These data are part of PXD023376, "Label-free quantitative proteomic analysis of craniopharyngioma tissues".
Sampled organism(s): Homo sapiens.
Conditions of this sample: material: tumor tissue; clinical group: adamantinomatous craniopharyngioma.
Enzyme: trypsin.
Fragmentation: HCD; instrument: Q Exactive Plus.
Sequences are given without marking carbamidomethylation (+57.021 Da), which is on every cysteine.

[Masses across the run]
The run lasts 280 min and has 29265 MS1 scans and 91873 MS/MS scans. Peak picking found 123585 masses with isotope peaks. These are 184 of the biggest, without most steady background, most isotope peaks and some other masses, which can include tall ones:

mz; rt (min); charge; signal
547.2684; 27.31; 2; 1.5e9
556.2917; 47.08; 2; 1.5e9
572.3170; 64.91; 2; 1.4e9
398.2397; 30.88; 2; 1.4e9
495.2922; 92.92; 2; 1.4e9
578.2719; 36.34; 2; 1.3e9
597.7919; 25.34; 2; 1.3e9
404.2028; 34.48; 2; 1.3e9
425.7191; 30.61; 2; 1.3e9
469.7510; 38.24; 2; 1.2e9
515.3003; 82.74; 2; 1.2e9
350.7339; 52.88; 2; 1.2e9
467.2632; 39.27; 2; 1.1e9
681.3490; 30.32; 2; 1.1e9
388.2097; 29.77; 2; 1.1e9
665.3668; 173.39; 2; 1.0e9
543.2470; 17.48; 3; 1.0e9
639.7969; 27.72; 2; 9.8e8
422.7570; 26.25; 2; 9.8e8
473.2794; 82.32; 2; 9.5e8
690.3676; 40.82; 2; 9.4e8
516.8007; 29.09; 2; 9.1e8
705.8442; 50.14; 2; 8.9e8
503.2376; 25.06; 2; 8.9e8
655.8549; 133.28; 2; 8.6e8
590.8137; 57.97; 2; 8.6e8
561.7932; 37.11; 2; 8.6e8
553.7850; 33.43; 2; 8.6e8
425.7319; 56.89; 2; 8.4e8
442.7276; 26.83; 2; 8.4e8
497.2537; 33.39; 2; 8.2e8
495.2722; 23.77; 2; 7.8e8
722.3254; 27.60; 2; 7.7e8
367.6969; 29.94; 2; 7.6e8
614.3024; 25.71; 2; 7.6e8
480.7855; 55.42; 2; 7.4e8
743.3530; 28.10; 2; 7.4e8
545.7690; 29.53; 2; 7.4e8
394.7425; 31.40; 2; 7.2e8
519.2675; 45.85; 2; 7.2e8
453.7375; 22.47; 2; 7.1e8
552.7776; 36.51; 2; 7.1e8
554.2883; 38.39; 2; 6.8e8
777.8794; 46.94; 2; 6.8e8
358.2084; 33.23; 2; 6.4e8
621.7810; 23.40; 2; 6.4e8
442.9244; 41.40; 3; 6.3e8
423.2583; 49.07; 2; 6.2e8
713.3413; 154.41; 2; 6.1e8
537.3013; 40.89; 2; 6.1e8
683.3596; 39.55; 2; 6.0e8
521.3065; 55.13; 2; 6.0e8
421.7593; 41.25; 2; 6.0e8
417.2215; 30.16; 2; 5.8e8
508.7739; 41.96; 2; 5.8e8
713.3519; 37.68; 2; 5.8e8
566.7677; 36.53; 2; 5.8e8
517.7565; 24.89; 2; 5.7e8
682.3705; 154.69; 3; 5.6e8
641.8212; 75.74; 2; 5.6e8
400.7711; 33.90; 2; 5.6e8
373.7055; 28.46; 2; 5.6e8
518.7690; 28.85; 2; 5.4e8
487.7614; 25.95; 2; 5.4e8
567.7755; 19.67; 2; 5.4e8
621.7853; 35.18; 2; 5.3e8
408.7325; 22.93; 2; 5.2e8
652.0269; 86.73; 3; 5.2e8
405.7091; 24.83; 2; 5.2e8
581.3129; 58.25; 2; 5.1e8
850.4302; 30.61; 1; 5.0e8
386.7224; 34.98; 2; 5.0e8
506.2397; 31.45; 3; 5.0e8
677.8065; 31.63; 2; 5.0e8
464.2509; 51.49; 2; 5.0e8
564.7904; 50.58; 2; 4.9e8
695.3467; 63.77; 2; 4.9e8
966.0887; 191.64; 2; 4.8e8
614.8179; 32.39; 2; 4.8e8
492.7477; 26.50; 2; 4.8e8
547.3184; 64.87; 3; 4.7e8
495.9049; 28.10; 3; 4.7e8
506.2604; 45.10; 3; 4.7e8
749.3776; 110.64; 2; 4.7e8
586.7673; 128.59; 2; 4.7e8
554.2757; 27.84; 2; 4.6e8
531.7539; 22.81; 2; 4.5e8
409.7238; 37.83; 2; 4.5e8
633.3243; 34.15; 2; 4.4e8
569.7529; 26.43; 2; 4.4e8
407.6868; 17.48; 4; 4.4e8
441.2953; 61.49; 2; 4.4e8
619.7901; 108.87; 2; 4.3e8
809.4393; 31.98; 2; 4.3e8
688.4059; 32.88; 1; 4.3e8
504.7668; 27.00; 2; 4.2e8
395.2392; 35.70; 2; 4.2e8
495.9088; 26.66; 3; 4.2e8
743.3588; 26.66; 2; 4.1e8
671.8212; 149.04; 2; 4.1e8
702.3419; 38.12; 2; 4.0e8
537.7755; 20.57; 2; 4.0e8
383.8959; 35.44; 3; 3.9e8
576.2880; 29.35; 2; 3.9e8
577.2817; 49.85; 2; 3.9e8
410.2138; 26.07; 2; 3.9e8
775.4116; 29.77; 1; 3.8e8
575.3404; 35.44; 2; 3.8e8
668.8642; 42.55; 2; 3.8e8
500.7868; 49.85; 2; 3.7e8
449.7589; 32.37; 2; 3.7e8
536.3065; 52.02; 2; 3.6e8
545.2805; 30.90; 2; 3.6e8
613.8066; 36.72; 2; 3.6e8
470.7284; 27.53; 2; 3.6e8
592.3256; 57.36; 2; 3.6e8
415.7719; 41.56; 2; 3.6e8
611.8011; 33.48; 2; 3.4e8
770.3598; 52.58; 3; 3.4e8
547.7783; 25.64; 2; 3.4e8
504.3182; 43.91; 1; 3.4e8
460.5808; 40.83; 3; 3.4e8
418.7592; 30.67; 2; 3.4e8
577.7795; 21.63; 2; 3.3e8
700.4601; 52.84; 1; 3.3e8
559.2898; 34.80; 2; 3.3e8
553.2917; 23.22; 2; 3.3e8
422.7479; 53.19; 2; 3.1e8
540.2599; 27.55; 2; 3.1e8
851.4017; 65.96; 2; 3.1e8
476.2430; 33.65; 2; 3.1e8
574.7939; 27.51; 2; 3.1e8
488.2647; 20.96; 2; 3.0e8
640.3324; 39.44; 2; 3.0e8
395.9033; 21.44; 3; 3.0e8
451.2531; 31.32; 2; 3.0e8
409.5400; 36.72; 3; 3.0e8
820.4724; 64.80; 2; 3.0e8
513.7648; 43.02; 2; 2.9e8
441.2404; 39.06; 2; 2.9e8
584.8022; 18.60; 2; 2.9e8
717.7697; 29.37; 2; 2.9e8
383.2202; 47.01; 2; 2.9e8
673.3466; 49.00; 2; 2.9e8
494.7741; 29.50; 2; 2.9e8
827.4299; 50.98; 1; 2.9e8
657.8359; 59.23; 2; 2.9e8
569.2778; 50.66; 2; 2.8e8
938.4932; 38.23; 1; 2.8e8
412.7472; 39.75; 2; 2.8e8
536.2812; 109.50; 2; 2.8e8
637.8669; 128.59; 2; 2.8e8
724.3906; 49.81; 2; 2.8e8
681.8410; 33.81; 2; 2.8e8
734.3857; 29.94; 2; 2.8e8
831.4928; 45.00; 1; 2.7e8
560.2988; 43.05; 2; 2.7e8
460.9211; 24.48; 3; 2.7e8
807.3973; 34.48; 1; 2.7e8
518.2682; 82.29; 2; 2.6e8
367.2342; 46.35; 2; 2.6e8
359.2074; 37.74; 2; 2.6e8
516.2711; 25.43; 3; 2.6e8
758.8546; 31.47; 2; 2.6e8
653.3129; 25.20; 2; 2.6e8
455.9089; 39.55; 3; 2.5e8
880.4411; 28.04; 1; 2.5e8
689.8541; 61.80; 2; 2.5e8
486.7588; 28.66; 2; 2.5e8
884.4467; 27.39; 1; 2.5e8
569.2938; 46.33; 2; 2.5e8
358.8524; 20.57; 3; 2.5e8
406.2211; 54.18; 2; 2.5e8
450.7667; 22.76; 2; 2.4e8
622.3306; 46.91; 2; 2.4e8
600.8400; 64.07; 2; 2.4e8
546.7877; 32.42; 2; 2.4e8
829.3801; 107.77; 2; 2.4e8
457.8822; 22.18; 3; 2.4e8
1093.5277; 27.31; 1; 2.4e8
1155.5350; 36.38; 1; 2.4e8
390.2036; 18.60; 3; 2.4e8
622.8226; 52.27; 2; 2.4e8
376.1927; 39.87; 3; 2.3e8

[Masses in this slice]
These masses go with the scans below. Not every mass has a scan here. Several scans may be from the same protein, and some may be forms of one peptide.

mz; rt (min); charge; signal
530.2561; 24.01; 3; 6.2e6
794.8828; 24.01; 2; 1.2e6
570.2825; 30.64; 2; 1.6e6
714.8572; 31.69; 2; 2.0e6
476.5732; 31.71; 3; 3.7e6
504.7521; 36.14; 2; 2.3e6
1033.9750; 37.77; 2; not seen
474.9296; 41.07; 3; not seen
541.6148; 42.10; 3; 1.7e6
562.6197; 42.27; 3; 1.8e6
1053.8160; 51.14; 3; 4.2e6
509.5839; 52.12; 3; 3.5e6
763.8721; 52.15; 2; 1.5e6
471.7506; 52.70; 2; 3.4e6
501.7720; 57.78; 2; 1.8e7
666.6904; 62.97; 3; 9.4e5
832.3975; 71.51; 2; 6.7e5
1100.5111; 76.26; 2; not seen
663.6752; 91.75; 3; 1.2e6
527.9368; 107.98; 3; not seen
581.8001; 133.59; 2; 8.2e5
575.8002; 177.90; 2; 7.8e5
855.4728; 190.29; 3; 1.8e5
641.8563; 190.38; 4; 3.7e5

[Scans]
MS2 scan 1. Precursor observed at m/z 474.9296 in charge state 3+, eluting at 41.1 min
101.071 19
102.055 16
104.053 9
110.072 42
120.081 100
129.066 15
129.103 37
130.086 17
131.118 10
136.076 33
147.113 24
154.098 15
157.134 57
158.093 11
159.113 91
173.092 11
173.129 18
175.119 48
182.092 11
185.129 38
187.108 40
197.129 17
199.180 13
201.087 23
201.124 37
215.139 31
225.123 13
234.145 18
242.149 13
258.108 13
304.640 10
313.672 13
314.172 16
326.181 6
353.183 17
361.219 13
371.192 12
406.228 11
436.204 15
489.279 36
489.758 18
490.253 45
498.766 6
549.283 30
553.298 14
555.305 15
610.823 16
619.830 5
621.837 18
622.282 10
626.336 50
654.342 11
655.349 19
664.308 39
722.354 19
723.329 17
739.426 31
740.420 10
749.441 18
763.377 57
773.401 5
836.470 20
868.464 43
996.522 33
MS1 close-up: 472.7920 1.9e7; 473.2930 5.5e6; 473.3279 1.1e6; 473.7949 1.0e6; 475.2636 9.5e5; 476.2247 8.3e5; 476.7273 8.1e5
Best candidate: LAEIQELHQSVR [99%]
Peak assignments: 101.071 -> Imm-Q; 102.055 -> Imm-E; 110.072 -> Imm-H; 157.134 -> a2; 158.093 -> y1-NH3; 175.119 -> y1; 185.129 -> b2; 313.672 -> y5 2+; 314.172 -> b3; 353.183 -> int. EIQ-H2O; 361.219 -> y3; 371.192 -> int. EIQ; 489.279 -> y4; 489.758 -> y8-H2O 2+; 490.253 -> y8-NH3 2+; 498.766 -> y8 2+; 610.823 -> y10-H2O 2+; 619.830 -> y10 2+; 626.336 -> y5; 655.349 -> y11 2+; 739.426 -> y6; 868.464 -> y7; 996.522 -> y8
Probable second peptide in the scan: KQYDSFTFTASK (3+, m/z 474.90): 147.113 -> y1; 234.145 -> y2; 406.228 -> y4; 553.298 -> y5; 622.282 -> b5; 654.342 -> y6

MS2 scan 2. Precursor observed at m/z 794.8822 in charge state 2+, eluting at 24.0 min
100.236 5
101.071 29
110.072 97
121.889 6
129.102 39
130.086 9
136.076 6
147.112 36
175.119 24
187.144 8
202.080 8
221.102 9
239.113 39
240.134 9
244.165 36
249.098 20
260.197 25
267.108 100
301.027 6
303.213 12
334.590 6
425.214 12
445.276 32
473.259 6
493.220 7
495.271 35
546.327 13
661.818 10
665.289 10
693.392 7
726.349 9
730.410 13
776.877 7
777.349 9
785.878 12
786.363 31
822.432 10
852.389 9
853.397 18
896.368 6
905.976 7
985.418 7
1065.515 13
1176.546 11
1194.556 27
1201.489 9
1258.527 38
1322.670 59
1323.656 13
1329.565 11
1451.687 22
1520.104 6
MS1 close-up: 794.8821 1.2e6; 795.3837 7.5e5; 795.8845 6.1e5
Best candidate: HEKENEEFTGQLK [99%]
Peak assignments: 101.071 -> Imm-Q; 110.072 -> Imm-H; 129.102 -> y1-H2O; 130.086 -> y1-NH3; 147.112 -> y1; 239.113 -> a2; 249.098 -> b2-H2O; 260.197 -> y2; 267.108 -> b2; 445.276 -> y4; 546.327 -> y5; 665.289 -> b11 2+; 693.392 -> y6; 726.349 -> y12 2+; 785.878 -> prec-H2O 2+; 786.363 -> prec-NH3 2+; 822.432 -> y7; 896.368 -> b7; 1065.515 -> y9; 1176.546 -> y10-H2O; 1194.556 -> y10; 1201.489 -> b10; 1322.670 -> y11; 1329.565 -> b11; 1451.687 -> y12

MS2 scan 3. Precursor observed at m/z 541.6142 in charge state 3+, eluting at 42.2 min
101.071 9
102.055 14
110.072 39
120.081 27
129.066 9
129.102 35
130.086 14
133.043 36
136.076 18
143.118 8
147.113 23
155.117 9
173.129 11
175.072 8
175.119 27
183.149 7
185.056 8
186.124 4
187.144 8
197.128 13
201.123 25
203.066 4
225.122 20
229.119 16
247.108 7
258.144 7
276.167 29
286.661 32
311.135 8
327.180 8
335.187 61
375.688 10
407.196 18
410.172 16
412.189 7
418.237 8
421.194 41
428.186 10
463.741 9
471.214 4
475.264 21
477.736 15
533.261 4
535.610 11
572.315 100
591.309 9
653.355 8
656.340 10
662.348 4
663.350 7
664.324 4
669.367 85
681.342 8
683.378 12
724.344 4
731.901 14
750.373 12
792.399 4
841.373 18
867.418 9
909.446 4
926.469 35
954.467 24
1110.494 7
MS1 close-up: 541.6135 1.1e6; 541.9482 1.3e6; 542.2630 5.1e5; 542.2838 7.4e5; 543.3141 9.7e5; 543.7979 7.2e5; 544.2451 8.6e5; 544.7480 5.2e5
Best candidate: CPGRPICLPPGGSVR [99%]
Peak assignments: 133.043 -> a1; 175.119 -> y1; 286.661 -> y6 2+; 335.187 -> y7 2+; 412.189 -> b7-H2O 2+; 418.237 -> y4; 421.194 -> b7 2+; 471.214 -> b4; 475.264 -> y5; 477.736 -> b8 2+; 535.610 -> prec-H2O 3+; 572.315 -> y6; 664.324 -> b6-NH3; 669.367 -> y7; 683.378 -> y13 2+; 731.901 -> y14 2+; 841.373 -> b7; 926.469 -> a8; 954.467 -> b8

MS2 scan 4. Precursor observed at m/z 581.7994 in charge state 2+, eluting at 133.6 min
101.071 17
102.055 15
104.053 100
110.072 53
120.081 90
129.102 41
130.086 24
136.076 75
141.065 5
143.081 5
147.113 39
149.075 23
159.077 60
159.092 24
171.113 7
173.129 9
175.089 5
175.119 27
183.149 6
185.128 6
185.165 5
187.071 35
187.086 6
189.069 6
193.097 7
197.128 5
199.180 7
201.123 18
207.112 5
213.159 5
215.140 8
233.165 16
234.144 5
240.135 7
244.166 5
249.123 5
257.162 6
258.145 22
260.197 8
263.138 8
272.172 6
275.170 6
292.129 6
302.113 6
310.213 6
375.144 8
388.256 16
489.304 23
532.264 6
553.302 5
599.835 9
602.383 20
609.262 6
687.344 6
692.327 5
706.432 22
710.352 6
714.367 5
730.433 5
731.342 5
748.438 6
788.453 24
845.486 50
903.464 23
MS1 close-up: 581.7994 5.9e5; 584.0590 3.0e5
Best candidate: DAMGWLTLQK [99%]
Peak assignments: 101.071 -> Imm-Q; 104.053 -> Imm-M; 129.102 -> y1-H2O; 130.086 -> y1-NH3; 147.113 -> y1; 159.077 -> a2; 159.092 -> Imm-W; 187.071 -> b2; 189.069 -> int. MG; 197.128 -> int. LT-H2O; 215.140 -> int. LT; 257.162 -> y2-H2O; 258.145 -> y2-NH3; 275.170 -> y2; 388.256 -> y3; 489.304 -> y4; 602.383 -> y5; 788.453 -> y6; 845.486 -> y7

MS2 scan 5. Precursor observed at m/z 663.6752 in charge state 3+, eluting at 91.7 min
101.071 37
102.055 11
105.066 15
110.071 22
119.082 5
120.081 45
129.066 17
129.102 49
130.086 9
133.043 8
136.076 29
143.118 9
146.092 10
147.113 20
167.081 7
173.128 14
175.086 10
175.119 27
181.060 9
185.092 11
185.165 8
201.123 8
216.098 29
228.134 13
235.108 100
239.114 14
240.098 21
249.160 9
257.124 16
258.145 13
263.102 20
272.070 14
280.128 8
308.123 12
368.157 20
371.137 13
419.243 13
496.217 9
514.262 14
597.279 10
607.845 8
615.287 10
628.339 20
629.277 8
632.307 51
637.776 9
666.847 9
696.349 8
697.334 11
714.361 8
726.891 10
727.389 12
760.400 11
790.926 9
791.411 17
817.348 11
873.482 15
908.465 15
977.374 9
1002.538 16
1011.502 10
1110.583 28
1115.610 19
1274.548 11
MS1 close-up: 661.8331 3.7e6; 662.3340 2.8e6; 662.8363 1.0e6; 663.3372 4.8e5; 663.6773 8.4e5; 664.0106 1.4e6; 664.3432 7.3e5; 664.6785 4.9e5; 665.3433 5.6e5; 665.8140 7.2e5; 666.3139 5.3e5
Best candidate: DFQQQQVLELKPMEQK [99%]
Peak assignments: 101.071 -> Imm-Q; 102.055 -> Imm-E; 120.081 -> Imm-F; 129.102 -> y1-H2O; 130.086 -> y1-NH3; 147.113 -> y1; 235.108 -> a2; 258.145 -> y2-NH3; 263.102 -> b2; 607.845 -> y10 2+; 632.307 -> y5; 726.891 -> y12-H2O 2+; 727.389 -> y12-NH3 2+; 760.400 -> y6; 790.926 -> y13-H2O 2+; 791.411 -> y13-NH3 2+; 873.482 -> y7; 1002.538 -> y8; 1115.610 -> y9

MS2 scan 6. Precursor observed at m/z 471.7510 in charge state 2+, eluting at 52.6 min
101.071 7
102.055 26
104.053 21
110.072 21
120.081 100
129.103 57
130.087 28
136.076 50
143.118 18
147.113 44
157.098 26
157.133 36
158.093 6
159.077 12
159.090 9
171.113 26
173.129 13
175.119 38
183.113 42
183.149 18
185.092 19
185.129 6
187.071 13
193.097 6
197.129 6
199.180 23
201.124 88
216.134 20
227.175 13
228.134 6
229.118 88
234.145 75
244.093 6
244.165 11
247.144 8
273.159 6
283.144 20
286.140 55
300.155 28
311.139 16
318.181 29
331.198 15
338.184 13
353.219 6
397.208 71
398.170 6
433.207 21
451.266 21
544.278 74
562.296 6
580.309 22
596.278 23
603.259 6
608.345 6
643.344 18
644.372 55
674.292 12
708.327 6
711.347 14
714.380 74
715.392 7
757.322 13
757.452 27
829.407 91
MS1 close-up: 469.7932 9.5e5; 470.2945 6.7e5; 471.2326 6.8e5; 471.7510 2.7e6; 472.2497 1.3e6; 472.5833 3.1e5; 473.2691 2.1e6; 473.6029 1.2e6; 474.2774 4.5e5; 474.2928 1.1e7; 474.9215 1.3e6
Best candidate: IDAVFYSK [99%]
Peak assignments: 120.081 -> Imm-F; 129.103 -> y1-H2O; 130.087 -> y1-NH3; 136.076 -> Imm-Y; 143.118 -> int. AV-CO; 147.113 -> y1; 159.077 -> int. DA-CO; 171.113 -> int. AV; 187.071 -> int. DA; 201.124 -> a2; 216.134 -> y2-H2O; 229.118 -> b2; 234.145 -> y2; 247.144 -> int. VF; 283.144 -> int. FY-CO; 286.140 -> int. DAV; 300.155 -> b3; 311.139 -> int. FY; 318.181 -> int. AVF; 397.208 -> y3; 398.170 -> int. FYS; 433.207 -> int. DAVF; 544.278 -> y4; 643.344 -> y5; 714.380 -> y6; 829.407 -> y7

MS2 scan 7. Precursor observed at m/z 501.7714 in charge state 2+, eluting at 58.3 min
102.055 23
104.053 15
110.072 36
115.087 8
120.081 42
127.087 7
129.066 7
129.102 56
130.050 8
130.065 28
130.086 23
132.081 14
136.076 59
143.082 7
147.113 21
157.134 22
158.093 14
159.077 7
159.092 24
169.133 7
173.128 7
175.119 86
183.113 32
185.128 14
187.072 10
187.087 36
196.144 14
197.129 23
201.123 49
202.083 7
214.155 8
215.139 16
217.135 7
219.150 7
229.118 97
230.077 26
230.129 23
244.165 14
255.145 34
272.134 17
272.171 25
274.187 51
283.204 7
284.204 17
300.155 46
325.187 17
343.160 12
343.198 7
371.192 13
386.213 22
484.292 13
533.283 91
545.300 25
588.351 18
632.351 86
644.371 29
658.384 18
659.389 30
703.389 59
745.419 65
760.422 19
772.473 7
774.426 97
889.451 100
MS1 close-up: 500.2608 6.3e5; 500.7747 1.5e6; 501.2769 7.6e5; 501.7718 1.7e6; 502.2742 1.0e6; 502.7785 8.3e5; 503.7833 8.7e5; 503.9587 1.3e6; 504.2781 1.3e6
Best candidate: IDAAVFNPR [99%]
Peak assignments: 115.087 -> int. AA-CO; 120.081 -> Imm-F; 143.082 -> int. AA; 158.093 -> y1-NH3; 159.077 -> int. DA-CO; 175.119 -> y1; 187.072 -> int. DA; 201.123 -> a2; 229.118 -> b2; 255.145 -> y2-NH3; 272.171 -> y2; 300.155 -> b3; 343.198 -> a4; 371.192 -> b4; 386.213 -> y3; 533.283 -> y4; 632.351 -> y5; 703.389 -> y6; 774.426 -> y7; 889.451 -> y8

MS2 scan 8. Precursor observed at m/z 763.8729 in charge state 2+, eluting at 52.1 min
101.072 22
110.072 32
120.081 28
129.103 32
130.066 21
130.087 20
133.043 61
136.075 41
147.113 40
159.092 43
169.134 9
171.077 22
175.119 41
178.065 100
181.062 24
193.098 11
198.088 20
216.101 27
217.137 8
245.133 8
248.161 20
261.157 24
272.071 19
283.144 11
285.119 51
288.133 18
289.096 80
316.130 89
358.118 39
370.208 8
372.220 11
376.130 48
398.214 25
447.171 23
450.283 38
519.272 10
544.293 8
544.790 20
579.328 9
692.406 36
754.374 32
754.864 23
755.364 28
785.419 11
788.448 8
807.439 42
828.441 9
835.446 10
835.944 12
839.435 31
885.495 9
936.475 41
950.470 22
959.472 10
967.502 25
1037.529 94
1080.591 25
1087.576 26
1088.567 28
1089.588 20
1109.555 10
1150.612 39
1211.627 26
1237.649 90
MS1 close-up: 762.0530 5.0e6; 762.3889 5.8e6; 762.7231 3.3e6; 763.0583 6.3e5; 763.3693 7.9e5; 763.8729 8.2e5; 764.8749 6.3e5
Best candidate: WEMIQAQELHNK [95%]
Peak assignments: 101.072 -> Imm-Q; 110.072 -> Imm-H; 129.103 -> y1-H2O; 130.087 -> y1-NH3; 147.113 -> y1; 159.092 -> Imm-W; 261.157 -> y2; 288.133 -> a2; 316.130 -> b2; 398.214 -> y3; 447.171 -> b3; 754.864 -> prec-H2O 2+; 755.364 -> prec-NH3 2+; 839.435 -> y7; 950.470 -> y8-NH3; 967.502 -> y8; 1080.591 -> y9; 1211.627 -> y10
Probable second peptide in the scan: CQSLTEDLEFRK (2+, m/z 763.37): 289.096 -> b2; 376.130 -> b3; 450.283 -> y3; 579.328 -> y4; 692.406 -> y5; 807.439 -> y6; 1037.529 -> y8; 1150.612 -> y9; 1237.649 -> y10

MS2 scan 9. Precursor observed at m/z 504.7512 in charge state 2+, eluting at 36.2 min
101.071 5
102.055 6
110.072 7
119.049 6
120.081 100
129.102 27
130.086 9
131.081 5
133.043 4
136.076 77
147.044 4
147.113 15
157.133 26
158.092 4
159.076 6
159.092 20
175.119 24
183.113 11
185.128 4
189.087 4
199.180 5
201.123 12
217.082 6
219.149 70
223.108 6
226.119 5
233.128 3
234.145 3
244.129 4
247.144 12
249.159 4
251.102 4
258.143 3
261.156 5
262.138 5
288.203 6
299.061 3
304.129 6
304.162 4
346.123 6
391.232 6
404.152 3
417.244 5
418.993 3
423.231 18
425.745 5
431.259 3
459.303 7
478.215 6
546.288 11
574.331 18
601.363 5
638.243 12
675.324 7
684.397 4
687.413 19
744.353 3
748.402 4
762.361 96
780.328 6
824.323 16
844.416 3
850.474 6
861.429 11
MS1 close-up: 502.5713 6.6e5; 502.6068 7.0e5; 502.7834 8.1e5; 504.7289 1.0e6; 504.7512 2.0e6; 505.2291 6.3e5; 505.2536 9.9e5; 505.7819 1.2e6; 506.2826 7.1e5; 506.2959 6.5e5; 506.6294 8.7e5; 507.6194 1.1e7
Best candidate: FVSEEIER [99%]
Peak assignments: 102.055 -> Imm-E; 120.081 -> Imm-F; 158.092 -> y1-NH3; 175.119 -> y1; 189.087 -> int. SE-CO; 217.082 -> int. SE; 219.149 -> a2; 247.144 -> b2; 304.162 -> y2; 346.123 -> int. SEE; 417.244 -> y3; 546.288 -> y4; 675.324 -> y5; 744.353 -> y6-H2O; 762.361 -> y6; 861.429 -> y7

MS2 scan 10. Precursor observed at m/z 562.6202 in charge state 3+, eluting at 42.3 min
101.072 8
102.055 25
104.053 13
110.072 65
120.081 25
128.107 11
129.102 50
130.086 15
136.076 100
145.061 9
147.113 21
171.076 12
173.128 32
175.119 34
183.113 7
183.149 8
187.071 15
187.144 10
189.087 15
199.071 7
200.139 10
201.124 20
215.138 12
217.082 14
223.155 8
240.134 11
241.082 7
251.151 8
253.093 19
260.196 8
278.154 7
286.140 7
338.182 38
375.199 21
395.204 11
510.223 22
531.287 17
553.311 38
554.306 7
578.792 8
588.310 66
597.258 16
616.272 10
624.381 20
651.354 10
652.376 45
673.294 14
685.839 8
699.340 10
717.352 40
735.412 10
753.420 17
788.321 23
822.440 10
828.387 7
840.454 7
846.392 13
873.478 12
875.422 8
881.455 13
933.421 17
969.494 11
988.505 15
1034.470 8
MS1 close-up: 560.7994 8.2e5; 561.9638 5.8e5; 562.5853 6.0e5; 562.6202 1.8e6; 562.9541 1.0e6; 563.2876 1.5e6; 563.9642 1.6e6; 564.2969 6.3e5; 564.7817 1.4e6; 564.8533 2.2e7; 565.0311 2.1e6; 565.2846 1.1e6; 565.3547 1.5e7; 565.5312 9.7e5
Best candidate: DRLPAVTSEEGGVAER [99%]
Peak assignments: 102.055 -> Imm-E; 175.119 -> y1; 286.140 -> y6-NH3 2+; 375.199 -> y3; 531.287 -> y5; 553.311 -> b5; 588.310 -> y6; 624.381 -> a6; 652.376 -> b6; 699.340 -> y7-H2O; 717.352 -> y7; 735.412 -> b7-H2O; 753.420 -> b7; 822.440 -> b8-H2O; 828.387 -> y8-H2O; 840.454 -> b8; 846.392 -> y8; 933.421 -> y9; 969.494 -> b9; 1034.470 -> y10

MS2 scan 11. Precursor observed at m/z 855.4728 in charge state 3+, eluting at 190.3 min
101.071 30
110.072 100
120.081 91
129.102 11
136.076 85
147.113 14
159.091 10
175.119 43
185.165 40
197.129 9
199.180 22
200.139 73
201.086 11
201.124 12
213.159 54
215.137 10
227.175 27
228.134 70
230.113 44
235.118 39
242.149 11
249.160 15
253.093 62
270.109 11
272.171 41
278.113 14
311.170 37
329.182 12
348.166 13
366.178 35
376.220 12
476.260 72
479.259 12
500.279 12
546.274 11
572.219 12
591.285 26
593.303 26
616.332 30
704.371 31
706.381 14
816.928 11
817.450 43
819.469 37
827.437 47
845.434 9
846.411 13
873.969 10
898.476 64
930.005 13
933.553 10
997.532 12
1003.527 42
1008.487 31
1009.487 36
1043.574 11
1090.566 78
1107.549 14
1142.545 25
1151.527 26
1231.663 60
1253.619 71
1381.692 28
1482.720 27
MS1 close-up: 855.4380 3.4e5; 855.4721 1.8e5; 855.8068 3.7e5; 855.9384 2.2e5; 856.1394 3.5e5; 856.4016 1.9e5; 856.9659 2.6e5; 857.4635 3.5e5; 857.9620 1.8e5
Best candidate: HDLINLLITQATPHVAPVMPLDR [99%]
Peak assignments: 101.071 -> Imm-Q; 110.072 -> Imm-H; 175.119 -> y1; 253.093 -> b2; 348.166 -> b3-H2O; 366.178 -> b3; 479.259 -> b4; 500.279 -> y4; 593.303 -> b5; 616.332 -> y11 2+; 706.381 -> b6; 816.928 -> y15 2+; 819.469 -> b7; 827.437 -> y7; 898.476 -> y8; 930.005 -> y17 2+; 997.532 -> y9; 1043.574 -> y19 2+; 1231.663 -> y11
Probable second peptide in the scan: NLTQYSWLLDGFPR (2+, m/z 855.44): 228.134 -> b2; 272.171 -> y2; 329.182 -> b3; 476.260 -> y4; 591.285 -> y5; 704.371 -> y6; 817.450 -> y7; 1003.527 -> y8; 1090.566 -> y9; 1253.619 -> y10; 1381.692 -> y11

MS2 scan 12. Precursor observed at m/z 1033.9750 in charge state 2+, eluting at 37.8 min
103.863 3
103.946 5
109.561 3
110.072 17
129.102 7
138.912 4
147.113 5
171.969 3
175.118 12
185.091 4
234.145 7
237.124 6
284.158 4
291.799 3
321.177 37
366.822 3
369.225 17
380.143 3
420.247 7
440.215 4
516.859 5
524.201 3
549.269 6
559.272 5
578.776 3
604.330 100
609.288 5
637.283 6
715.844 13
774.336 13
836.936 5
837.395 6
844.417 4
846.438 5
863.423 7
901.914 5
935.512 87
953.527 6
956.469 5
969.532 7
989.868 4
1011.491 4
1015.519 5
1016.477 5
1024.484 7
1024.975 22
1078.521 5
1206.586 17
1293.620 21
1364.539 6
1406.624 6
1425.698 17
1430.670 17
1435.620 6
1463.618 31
Best candidate: TYDSGIHSGANTCVPSVSSK [99%]
Peak assignments: 110.072 -> Imm-H; 129.102 -> y1-H2O; 147.113 -> y1; 185.091 -> int. PS; 234.145 -> y2; 237.124 -> a2; 284.158 -> int. VPS; 321.177 -> y3; 380.143 -> b3; 420.247 -> y4; 524.201 -> b5; 604.330 -> y6; 609.288 -> a6; 637.283 -> b6; 715.844 -> y14 2+; 774.336 -> b7; 844.417 -> y17 2+; 863.423 -> y8; 901.914 -> y18 2+; 1024.975 -> prec-H2O 2+; 1078.521 -> y10; 1206.586 -> y12; 1293.620 -> y13; 1364.539 -> b13; 1430.670 -> y14; 1435.620 -> a14; 1463.618 -> b14

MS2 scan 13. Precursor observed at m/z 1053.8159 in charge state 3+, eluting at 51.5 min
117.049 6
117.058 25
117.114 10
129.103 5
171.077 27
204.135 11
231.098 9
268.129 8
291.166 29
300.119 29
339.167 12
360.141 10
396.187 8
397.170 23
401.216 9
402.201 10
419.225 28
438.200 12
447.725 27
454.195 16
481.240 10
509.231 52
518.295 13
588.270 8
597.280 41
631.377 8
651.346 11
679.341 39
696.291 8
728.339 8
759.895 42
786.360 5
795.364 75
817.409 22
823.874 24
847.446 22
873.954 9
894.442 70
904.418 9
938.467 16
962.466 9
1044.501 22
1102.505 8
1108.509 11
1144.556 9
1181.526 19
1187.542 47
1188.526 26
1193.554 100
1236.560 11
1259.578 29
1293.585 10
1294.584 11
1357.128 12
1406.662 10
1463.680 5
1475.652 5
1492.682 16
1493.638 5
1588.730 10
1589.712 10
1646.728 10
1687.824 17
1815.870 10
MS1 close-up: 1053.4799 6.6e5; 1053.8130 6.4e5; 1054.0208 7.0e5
Best candidate: VTQNAQRQYDHTM(ox)GLSCFRICHYAGK selected as M+2 [50%]
Peak assignments: 129.103 -> y1-H2O; 204.135 -> y2; 786.360 -> b13-H2O 2+; 795.364 -> b13 2+; 823.874 -> b14 2+; 1187.542 -> b10-NH3; 1294.584 -> y10-NH3; 1589.712 -> b13; 1646.728 -> b14

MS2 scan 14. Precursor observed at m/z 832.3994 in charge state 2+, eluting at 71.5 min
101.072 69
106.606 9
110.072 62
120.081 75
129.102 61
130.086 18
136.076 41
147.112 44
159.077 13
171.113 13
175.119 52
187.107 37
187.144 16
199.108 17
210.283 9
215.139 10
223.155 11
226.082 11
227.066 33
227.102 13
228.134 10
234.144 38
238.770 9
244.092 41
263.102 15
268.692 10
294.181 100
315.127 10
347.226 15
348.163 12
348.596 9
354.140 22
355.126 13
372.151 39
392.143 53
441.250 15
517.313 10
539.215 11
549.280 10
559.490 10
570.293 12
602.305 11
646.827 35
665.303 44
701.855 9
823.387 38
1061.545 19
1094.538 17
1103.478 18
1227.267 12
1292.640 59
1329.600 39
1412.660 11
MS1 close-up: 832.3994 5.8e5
Best candidate: QDQPTFDNSGNILSK [90%]
Peak assignments: 101.072 -> a1; 120.081 -> Imm-F; 129.102 -> y1-H2O; 130.086 -> y1-NH3; 147.112 -> y1; 171.113 -> int. PT-CO; 199.108 -> int. PT; 226.082 -> b2-H2O; 227.066 -> b2-NH3; 228.134 -> int. NI; 234.144 -> y2; 244.092 -> b2; 263.102 -> int. FD; 347.226 -> y3; 354.140 -> b3-H2O; 355.126 -> b3-NH3; 372.151 -> b3; 646.827 -> y12 2+; 701.855 -> y13-H2O 2+; 823.387 -> prec-H2O 2+; 1094.538 -> y10; 1292.640 -> y12; 1412.660 -> b13-H2O

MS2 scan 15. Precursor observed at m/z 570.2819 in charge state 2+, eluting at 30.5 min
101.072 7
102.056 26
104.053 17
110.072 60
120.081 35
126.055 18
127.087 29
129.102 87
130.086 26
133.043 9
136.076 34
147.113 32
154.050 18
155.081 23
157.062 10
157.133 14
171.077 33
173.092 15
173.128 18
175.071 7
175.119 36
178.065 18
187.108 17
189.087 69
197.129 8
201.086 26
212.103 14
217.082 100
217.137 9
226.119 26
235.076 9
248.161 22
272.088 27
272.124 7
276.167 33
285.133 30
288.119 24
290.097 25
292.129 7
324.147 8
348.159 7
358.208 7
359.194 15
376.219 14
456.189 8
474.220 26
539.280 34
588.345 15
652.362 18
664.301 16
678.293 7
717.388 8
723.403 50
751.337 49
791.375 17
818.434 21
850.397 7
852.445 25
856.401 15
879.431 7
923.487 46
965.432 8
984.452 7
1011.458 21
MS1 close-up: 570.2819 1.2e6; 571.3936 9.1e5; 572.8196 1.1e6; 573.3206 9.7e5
Best candidate: SEAEALYQTK [99%]
Peak assignments: 101.072 -> Imm-Q; 102.056 -> Imm-E; 129.102 -> y1-H2O; 130.086 -> y1-NH3; 136.076 -> Imm-Y; 147.113 -> y1; 189.087 -> a2; 217.082 -> b2; 248.161 -> y2; 272.124 -> int. AEA; 288.119 -> b3; 358.208 -> y3-H2O; 359.194 -> y3-NH3; 376.219 -> y3; 539.280 -> y4; 652.362 -> y5; 723.403 -> y6; 852.445 -> y7; 923.487 -> y8

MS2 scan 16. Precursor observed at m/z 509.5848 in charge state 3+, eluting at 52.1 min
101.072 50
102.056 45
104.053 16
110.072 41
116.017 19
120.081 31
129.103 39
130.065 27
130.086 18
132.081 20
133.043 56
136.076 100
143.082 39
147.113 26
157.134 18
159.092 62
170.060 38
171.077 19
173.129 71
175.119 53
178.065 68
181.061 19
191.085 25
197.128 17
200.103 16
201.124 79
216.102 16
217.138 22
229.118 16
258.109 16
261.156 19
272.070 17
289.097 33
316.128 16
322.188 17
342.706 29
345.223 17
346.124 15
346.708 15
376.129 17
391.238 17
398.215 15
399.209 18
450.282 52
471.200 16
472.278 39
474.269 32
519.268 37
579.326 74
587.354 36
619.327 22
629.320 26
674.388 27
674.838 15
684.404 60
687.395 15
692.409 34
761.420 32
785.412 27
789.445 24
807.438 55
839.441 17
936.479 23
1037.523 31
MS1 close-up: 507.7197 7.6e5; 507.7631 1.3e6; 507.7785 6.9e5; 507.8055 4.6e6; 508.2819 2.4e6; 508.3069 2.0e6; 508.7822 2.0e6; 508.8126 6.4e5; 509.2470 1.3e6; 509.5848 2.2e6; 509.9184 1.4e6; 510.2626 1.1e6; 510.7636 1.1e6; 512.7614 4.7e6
The same neutral mass as scan 8, in a different charge state and at about the same time. Shared peaks include scan 8's b2, y1, y2, y3 and y7.
Best candidate: WEMIQAQELHNK [90%]
Peak assignments: 101.072 -> Imm-Q; 102.056 -> Imm-E; 104.053 -> Imm-M; 110.072 -> Imm-H; 129.103 -> y1-H2O; 130.086 -> y1-NH3; 147.113 -> y1; 159.092 -> Imm-W; 261.156 -> y2; 316.128 -> b2; 398.215 -> y3; 839.441 -> y7
Probable second peptide in the scan: CQSLTEDLEFRK (3+, m/z 509.25): 289.097 -> b2; 376.129 -> b3; 450.282 -> y3; 579.326 -> y4; 692.409 -> y5; 807.438 -> y6; 936.479 -> y7; 1037.523 -> y8

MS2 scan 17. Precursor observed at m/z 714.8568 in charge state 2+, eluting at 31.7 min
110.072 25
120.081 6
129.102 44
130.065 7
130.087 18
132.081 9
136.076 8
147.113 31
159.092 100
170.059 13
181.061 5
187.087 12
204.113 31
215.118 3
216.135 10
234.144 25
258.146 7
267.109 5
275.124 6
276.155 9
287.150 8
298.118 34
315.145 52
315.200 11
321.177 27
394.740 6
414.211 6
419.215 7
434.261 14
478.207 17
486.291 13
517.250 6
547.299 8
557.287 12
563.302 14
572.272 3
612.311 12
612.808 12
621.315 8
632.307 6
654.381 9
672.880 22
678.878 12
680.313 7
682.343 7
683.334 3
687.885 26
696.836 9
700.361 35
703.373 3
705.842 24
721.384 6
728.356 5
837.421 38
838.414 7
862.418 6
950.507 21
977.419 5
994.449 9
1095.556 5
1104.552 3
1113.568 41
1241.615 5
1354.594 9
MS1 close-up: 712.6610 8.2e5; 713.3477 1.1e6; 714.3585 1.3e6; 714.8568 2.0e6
Best candidate: WQYLHHELSSK selected as M+1 [99%]
Peak assignments: 110.072 -> Imm-H; 129.102 -> y1-H2O; 130.087 -> y1-NH3; 136.076 -> Imm-Y; 147.113 -> y1; 159.092 -> Imm-W; 216.135 -> y2-H2O; 234.144 -> y2; 267.109 -> int. HE; 275.124 -> int. HH; 287.150 -> a2; 298.118 -> b2-NH3; 315.145 -> b2; 321.177 -> y3; 414.211 -> int. YLH; 419.215 -> y7 2+; 434.261 -> y4; 478.207 -> b3; 517.250 -> int. LHHE; 557.287 -> y9 2+; 563.302 -> y5; 612.311 -> y10-H2O 2+; 612.808 -> y10-NH3 2+; 621.315 -> y10 2+; 683.334 -> y6-NH3; 700.361 -> y6; 705.842 -> prec-NH3 2+; 728.356 -> b5; 837.421 -> y7; 950.507 -> y8; 977.419 -> b7-NH3; 994.449 -> b7; 1095.556 -> y9-H2O; 1113.568 -> y9; 1241.615 -> y10

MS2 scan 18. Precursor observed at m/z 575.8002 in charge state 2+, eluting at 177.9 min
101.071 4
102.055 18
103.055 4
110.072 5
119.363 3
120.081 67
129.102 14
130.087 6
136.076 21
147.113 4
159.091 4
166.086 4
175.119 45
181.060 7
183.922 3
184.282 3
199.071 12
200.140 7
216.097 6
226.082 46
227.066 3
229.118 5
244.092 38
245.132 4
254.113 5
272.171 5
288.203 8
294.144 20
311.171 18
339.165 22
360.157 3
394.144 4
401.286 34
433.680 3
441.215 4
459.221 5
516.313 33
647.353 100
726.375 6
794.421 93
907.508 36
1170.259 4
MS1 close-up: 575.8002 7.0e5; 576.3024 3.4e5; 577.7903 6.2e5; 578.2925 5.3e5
Best candidate: ENLFMDLLR [99%]
Peak assignments: 102.055 -> a1; 120.081 -> Imm-F; 175.119 -> y1; 216.097 -> a2; 226.082 -> b2-H2O; 227.066 -> b2-NH3; 229.118 -> int. DL; 244.092 -> b2; 288.203 -> y2; 339.165 -> b3-H2O; 360.157 -> int. MDL; 394.144 -> int. FMD; 401.286 -> y3; 516.313 -> y4; 647.353 -> y5; 794.421 -> y6; 907.508 -> y7

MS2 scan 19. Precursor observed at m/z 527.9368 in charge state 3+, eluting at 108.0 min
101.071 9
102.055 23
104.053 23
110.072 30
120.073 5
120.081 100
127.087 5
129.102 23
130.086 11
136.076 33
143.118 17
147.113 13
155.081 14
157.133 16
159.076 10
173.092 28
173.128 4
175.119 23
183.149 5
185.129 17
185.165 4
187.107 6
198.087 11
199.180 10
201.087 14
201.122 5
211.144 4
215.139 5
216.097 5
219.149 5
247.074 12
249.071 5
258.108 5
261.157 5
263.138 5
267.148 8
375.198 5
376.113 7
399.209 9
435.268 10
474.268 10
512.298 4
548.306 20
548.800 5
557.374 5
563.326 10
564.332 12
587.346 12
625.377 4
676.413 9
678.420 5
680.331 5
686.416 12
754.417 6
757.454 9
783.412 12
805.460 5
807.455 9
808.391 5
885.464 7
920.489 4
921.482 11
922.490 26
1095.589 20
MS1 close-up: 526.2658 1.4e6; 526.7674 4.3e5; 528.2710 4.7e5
Best candidate: AEGASAPLMELLHSR [99%]
Peak assignments: 102.055 -> Imm-E; 104.053 -> Imm-M; 110.072 -> Imm-H; 173.092 -> a2; 175.119 -> y1; 198.087 -> int. GAS-H2O; 201.087 -> b2; 216.097 -> int. GAS; 258.108 -> b3; 399.209 -> y3; 512.298 -> y4; 548.306 -> y9 2+; 625.377 -> y5; 754.417 -> y6; 885.464 -> y7; 1095.589 -> y9

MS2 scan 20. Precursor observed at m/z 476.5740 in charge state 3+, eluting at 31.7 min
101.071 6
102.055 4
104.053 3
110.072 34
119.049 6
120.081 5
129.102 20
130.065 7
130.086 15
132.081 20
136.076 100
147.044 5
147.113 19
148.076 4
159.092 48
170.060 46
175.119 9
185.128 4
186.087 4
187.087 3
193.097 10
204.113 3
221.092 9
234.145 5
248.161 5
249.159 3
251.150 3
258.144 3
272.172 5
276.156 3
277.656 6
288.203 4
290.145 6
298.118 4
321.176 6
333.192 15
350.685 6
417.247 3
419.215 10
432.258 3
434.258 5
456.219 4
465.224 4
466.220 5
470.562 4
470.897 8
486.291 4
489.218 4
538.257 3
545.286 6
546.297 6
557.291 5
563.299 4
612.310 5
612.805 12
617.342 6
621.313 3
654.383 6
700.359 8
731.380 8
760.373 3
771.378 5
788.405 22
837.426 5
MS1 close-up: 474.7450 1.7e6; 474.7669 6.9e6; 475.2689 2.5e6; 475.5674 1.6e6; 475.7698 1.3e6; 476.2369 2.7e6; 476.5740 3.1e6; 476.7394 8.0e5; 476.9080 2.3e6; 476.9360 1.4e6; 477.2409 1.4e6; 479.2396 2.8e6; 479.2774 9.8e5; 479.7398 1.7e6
Best candidate: WQYLHHELSSK [99%]
Peak assignments: 101.071 -> Imm-Q; 102.055 -> Imm-E; 110.072 -> Imm-H; 129.102 -> y1-H2O; 130.086 -> y1-NH3; 136.076 -> Imm-Y; 147.113 -> y1; 159.092 -> Imm-W; 234.145 -> y2; 251.150 -> int. LH; 298.118 -> b2-NH3; 321.176 -> y3; 350.685 -> y6 2+; 419.215 -> y7 2+; 434.258 -> y4; 470.562 -> prec-H2O 3+; 470.897 -> prec-NH3 3+; 489.218 -> b7-NH3 2+; 545.286 -> y5-H2O; 557.291 -> y9 2+; 563.299 -> y5; 612.310 -> y10-H2O 2+; 612.805 -> y10-NH3 2+; 621.313 -> y10 2+; 700.359 -> y6; 837.426 -> y7

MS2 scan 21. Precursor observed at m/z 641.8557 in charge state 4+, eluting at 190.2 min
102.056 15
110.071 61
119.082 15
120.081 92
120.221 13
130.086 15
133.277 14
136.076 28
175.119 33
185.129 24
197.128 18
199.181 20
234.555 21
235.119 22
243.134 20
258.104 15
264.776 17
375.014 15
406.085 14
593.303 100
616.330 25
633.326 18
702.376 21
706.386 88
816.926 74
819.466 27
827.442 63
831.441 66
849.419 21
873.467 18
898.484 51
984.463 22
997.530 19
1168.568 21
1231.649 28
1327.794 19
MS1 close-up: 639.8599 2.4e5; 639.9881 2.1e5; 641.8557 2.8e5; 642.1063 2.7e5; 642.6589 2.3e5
The same neutral mass as scan 11, at another charge and at about the same time. Recurring here: scan 11's b7, y1, y7, y8, y9, y11, y11 2+ and y15 2+.
Best candidate: HDLINLLITQATPHVAPVMPLDR [90%]
Peak assignments: 110.071 -> Imm-H; 175.119 -> y1; 197.128 -> int. PV; 235.119 -> int. PH; 593.303 -> b5; 616.330 -> y11 2+; 702.376 -> y13 2+; 706.386 -> b6; 816.926 -> y15 2+; 819.466 -> b7; 827.442 -> y7; 873.467 -> y16 2+; 898.484 -> y8; 997.530 -> y9; 1231.649 -> y11

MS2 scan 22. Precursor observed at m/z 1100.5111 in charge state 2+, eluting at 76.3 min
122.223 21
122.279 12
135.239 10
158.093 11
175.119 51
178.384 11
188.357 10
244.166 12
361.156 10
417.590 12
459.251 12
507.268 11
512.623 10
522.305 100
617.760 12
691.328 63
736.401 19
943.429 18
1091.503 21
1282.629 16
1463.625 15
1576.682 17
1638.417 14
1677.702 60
Best candidate: INNYTPDMNREDVDYAIR selected as M+1 [60%]
Peak assignments: 158.093 -> y1-NH3; 175.119 -> y1; 522.305 -> y4; 691.328 -> y11 2+; 736.401 -> y6; 1091.503 -> prec-NH3 2+; 1463.625 -> b12

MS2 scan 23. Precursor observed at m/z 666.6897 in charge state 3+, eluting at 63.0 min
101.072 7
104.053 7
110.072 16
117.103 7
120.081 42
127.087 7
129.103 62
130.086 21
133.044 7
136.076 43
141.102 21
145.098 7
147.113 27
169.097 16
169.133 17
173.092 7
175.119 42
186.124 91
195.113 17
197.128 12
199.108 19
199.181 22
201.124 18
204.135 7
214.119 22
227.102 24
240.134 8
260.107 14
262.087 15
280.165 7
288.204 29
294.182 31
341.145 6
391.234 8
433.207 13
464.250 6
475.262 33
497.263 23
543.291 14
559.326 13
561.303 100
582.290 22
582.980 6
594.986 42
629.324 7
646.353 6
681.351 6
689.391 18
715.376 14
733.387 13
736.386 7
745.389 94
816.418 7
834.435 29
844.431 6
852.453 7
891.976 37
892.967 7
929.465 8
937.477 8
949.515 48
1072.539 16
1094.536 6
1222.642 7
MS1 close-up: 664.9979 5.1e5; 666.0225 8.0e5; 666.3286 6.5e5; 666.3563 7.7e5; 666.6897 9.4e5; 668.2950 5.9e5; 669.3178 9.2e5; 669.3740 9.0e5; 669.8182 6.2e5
Best candidate: NVPPVPPASSTPYKPPYGK selected as M+2 [99%]
Peak assignments: 129.103 -> y1-H2O; 130.086 -> y1-NH3; 136.076 -> Imm-Y; 141.102 -> int. PA-CO; 147.113 -> y1; 169.097 -> int. PA; 169.133 -> int. VP-CO; 186.124 -> a2; 195.113 -> int. PP; 197.128 -> int. VP; 199.108 -> int. TP; 204.135 -> y2; 214.119 -> b2; 294.182 -> int. VPP; 391.234 -> int. PPVP; 464.250 -> y4; 475.262 -> y8 2+; 559.326 -> int. PPVPPA; 561.303 -> y5; 594.986 -> y17 3+; 736.386 -> y14-H2O 2+; 745.389 -> y14 2+; 834.435 -> y16-H2O 2+; 891.976 -> y17 2+; 929.465 -> b10-NH3; 949.515 -> y8

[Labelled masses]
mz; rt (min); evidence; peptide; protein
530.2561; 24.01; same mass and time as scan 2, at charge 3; HEKENEEFTGQLK; SYNE2
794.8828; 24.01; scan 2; HEKENEEFTGQLK; SYNE2
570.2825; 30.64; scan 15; SEAEALYQTK; KRT76 (or a close relative)
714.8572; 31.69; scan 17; WQYLHHELSSK selected as M+1; SYNE2
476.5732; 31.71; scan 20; WQYLHHELSSK; SYNE2
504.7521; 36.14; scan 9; FVSEEIER; SYNE2
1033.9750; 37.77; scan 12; TYDSGIHSGANTCVPSVSSK; JUP
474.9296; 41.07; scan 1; LAEIQELHQSVR; CCDC22
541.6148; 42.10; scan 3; CPGRPICLPPGGSVR; CELSR1
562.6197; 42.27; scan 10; DRLPAVTSEEGGVAER; SYNE2
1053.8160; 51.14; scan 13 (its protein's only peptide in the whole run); VTQNAQRQYDHTM(ox)GLSCFRICHYAGK selected as M+2 (uncertain); MYO1A, if the peptide is right (rests on one peptide)
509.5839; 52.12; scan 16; WEMIQAQELHNK; SYNE2
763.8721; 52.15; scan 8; WEMIQAQELHNK; SYNE2
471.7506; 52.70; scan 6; IDAVFYSK; MMP12
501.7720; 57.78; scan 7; IDAAVFNPR; MMP12
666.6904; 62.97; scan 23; NVPPVPPASSTPYKPPYGK selected as M+2; SYNE2
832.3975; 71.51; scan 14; QDQPTFDNSGNILSK; SYNE2
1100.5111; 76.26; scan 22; INNYTPDMNREDVDYAIR selected as M+1 (uncertain); MMP12, if the peptide is right
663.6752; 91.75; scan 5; DFQQQQVLELKPMEQK; SYNE2
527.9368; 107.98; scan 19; AEGASAPLMELLHSR; JUP
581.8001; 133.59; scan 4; DAMGWLTLQK; SYNE2
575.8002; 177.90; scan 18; ENLFMDLLR; NUP205
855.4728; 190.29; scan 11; HDLINLLITQATPHVAPVMPLDR; PGAP1
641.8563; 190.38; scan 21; HDLINLLITQATPHVAPVMPLDR; PGAP1

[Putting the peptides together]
- Scans 2, 4, 5, 8, 9, 10, 14, 16, 17, 20 and 23: 9 peptides of Nesprin-2 (SYNE2, Q8WXH0). These scans cover residues 301-310, 678-692, 722-734, 3473-3480, 4081-4096, 4381-4396, 4452-4462, 6475-6493 and 6535-6546 of its 6885 residues.
- Scans 6 and 7: 2 peptides of Macrophage metalloelastase (MMP12, P39900). These scans cover residues 380-388 and 429-436 of its 470 residues. Scan 22 may belong here too.
- Scans 12 and 19: 2 peptides of Junction plakoglobin (JUP, P14923). These scans cover residues 21-40 and 623-637 of its 745 residues.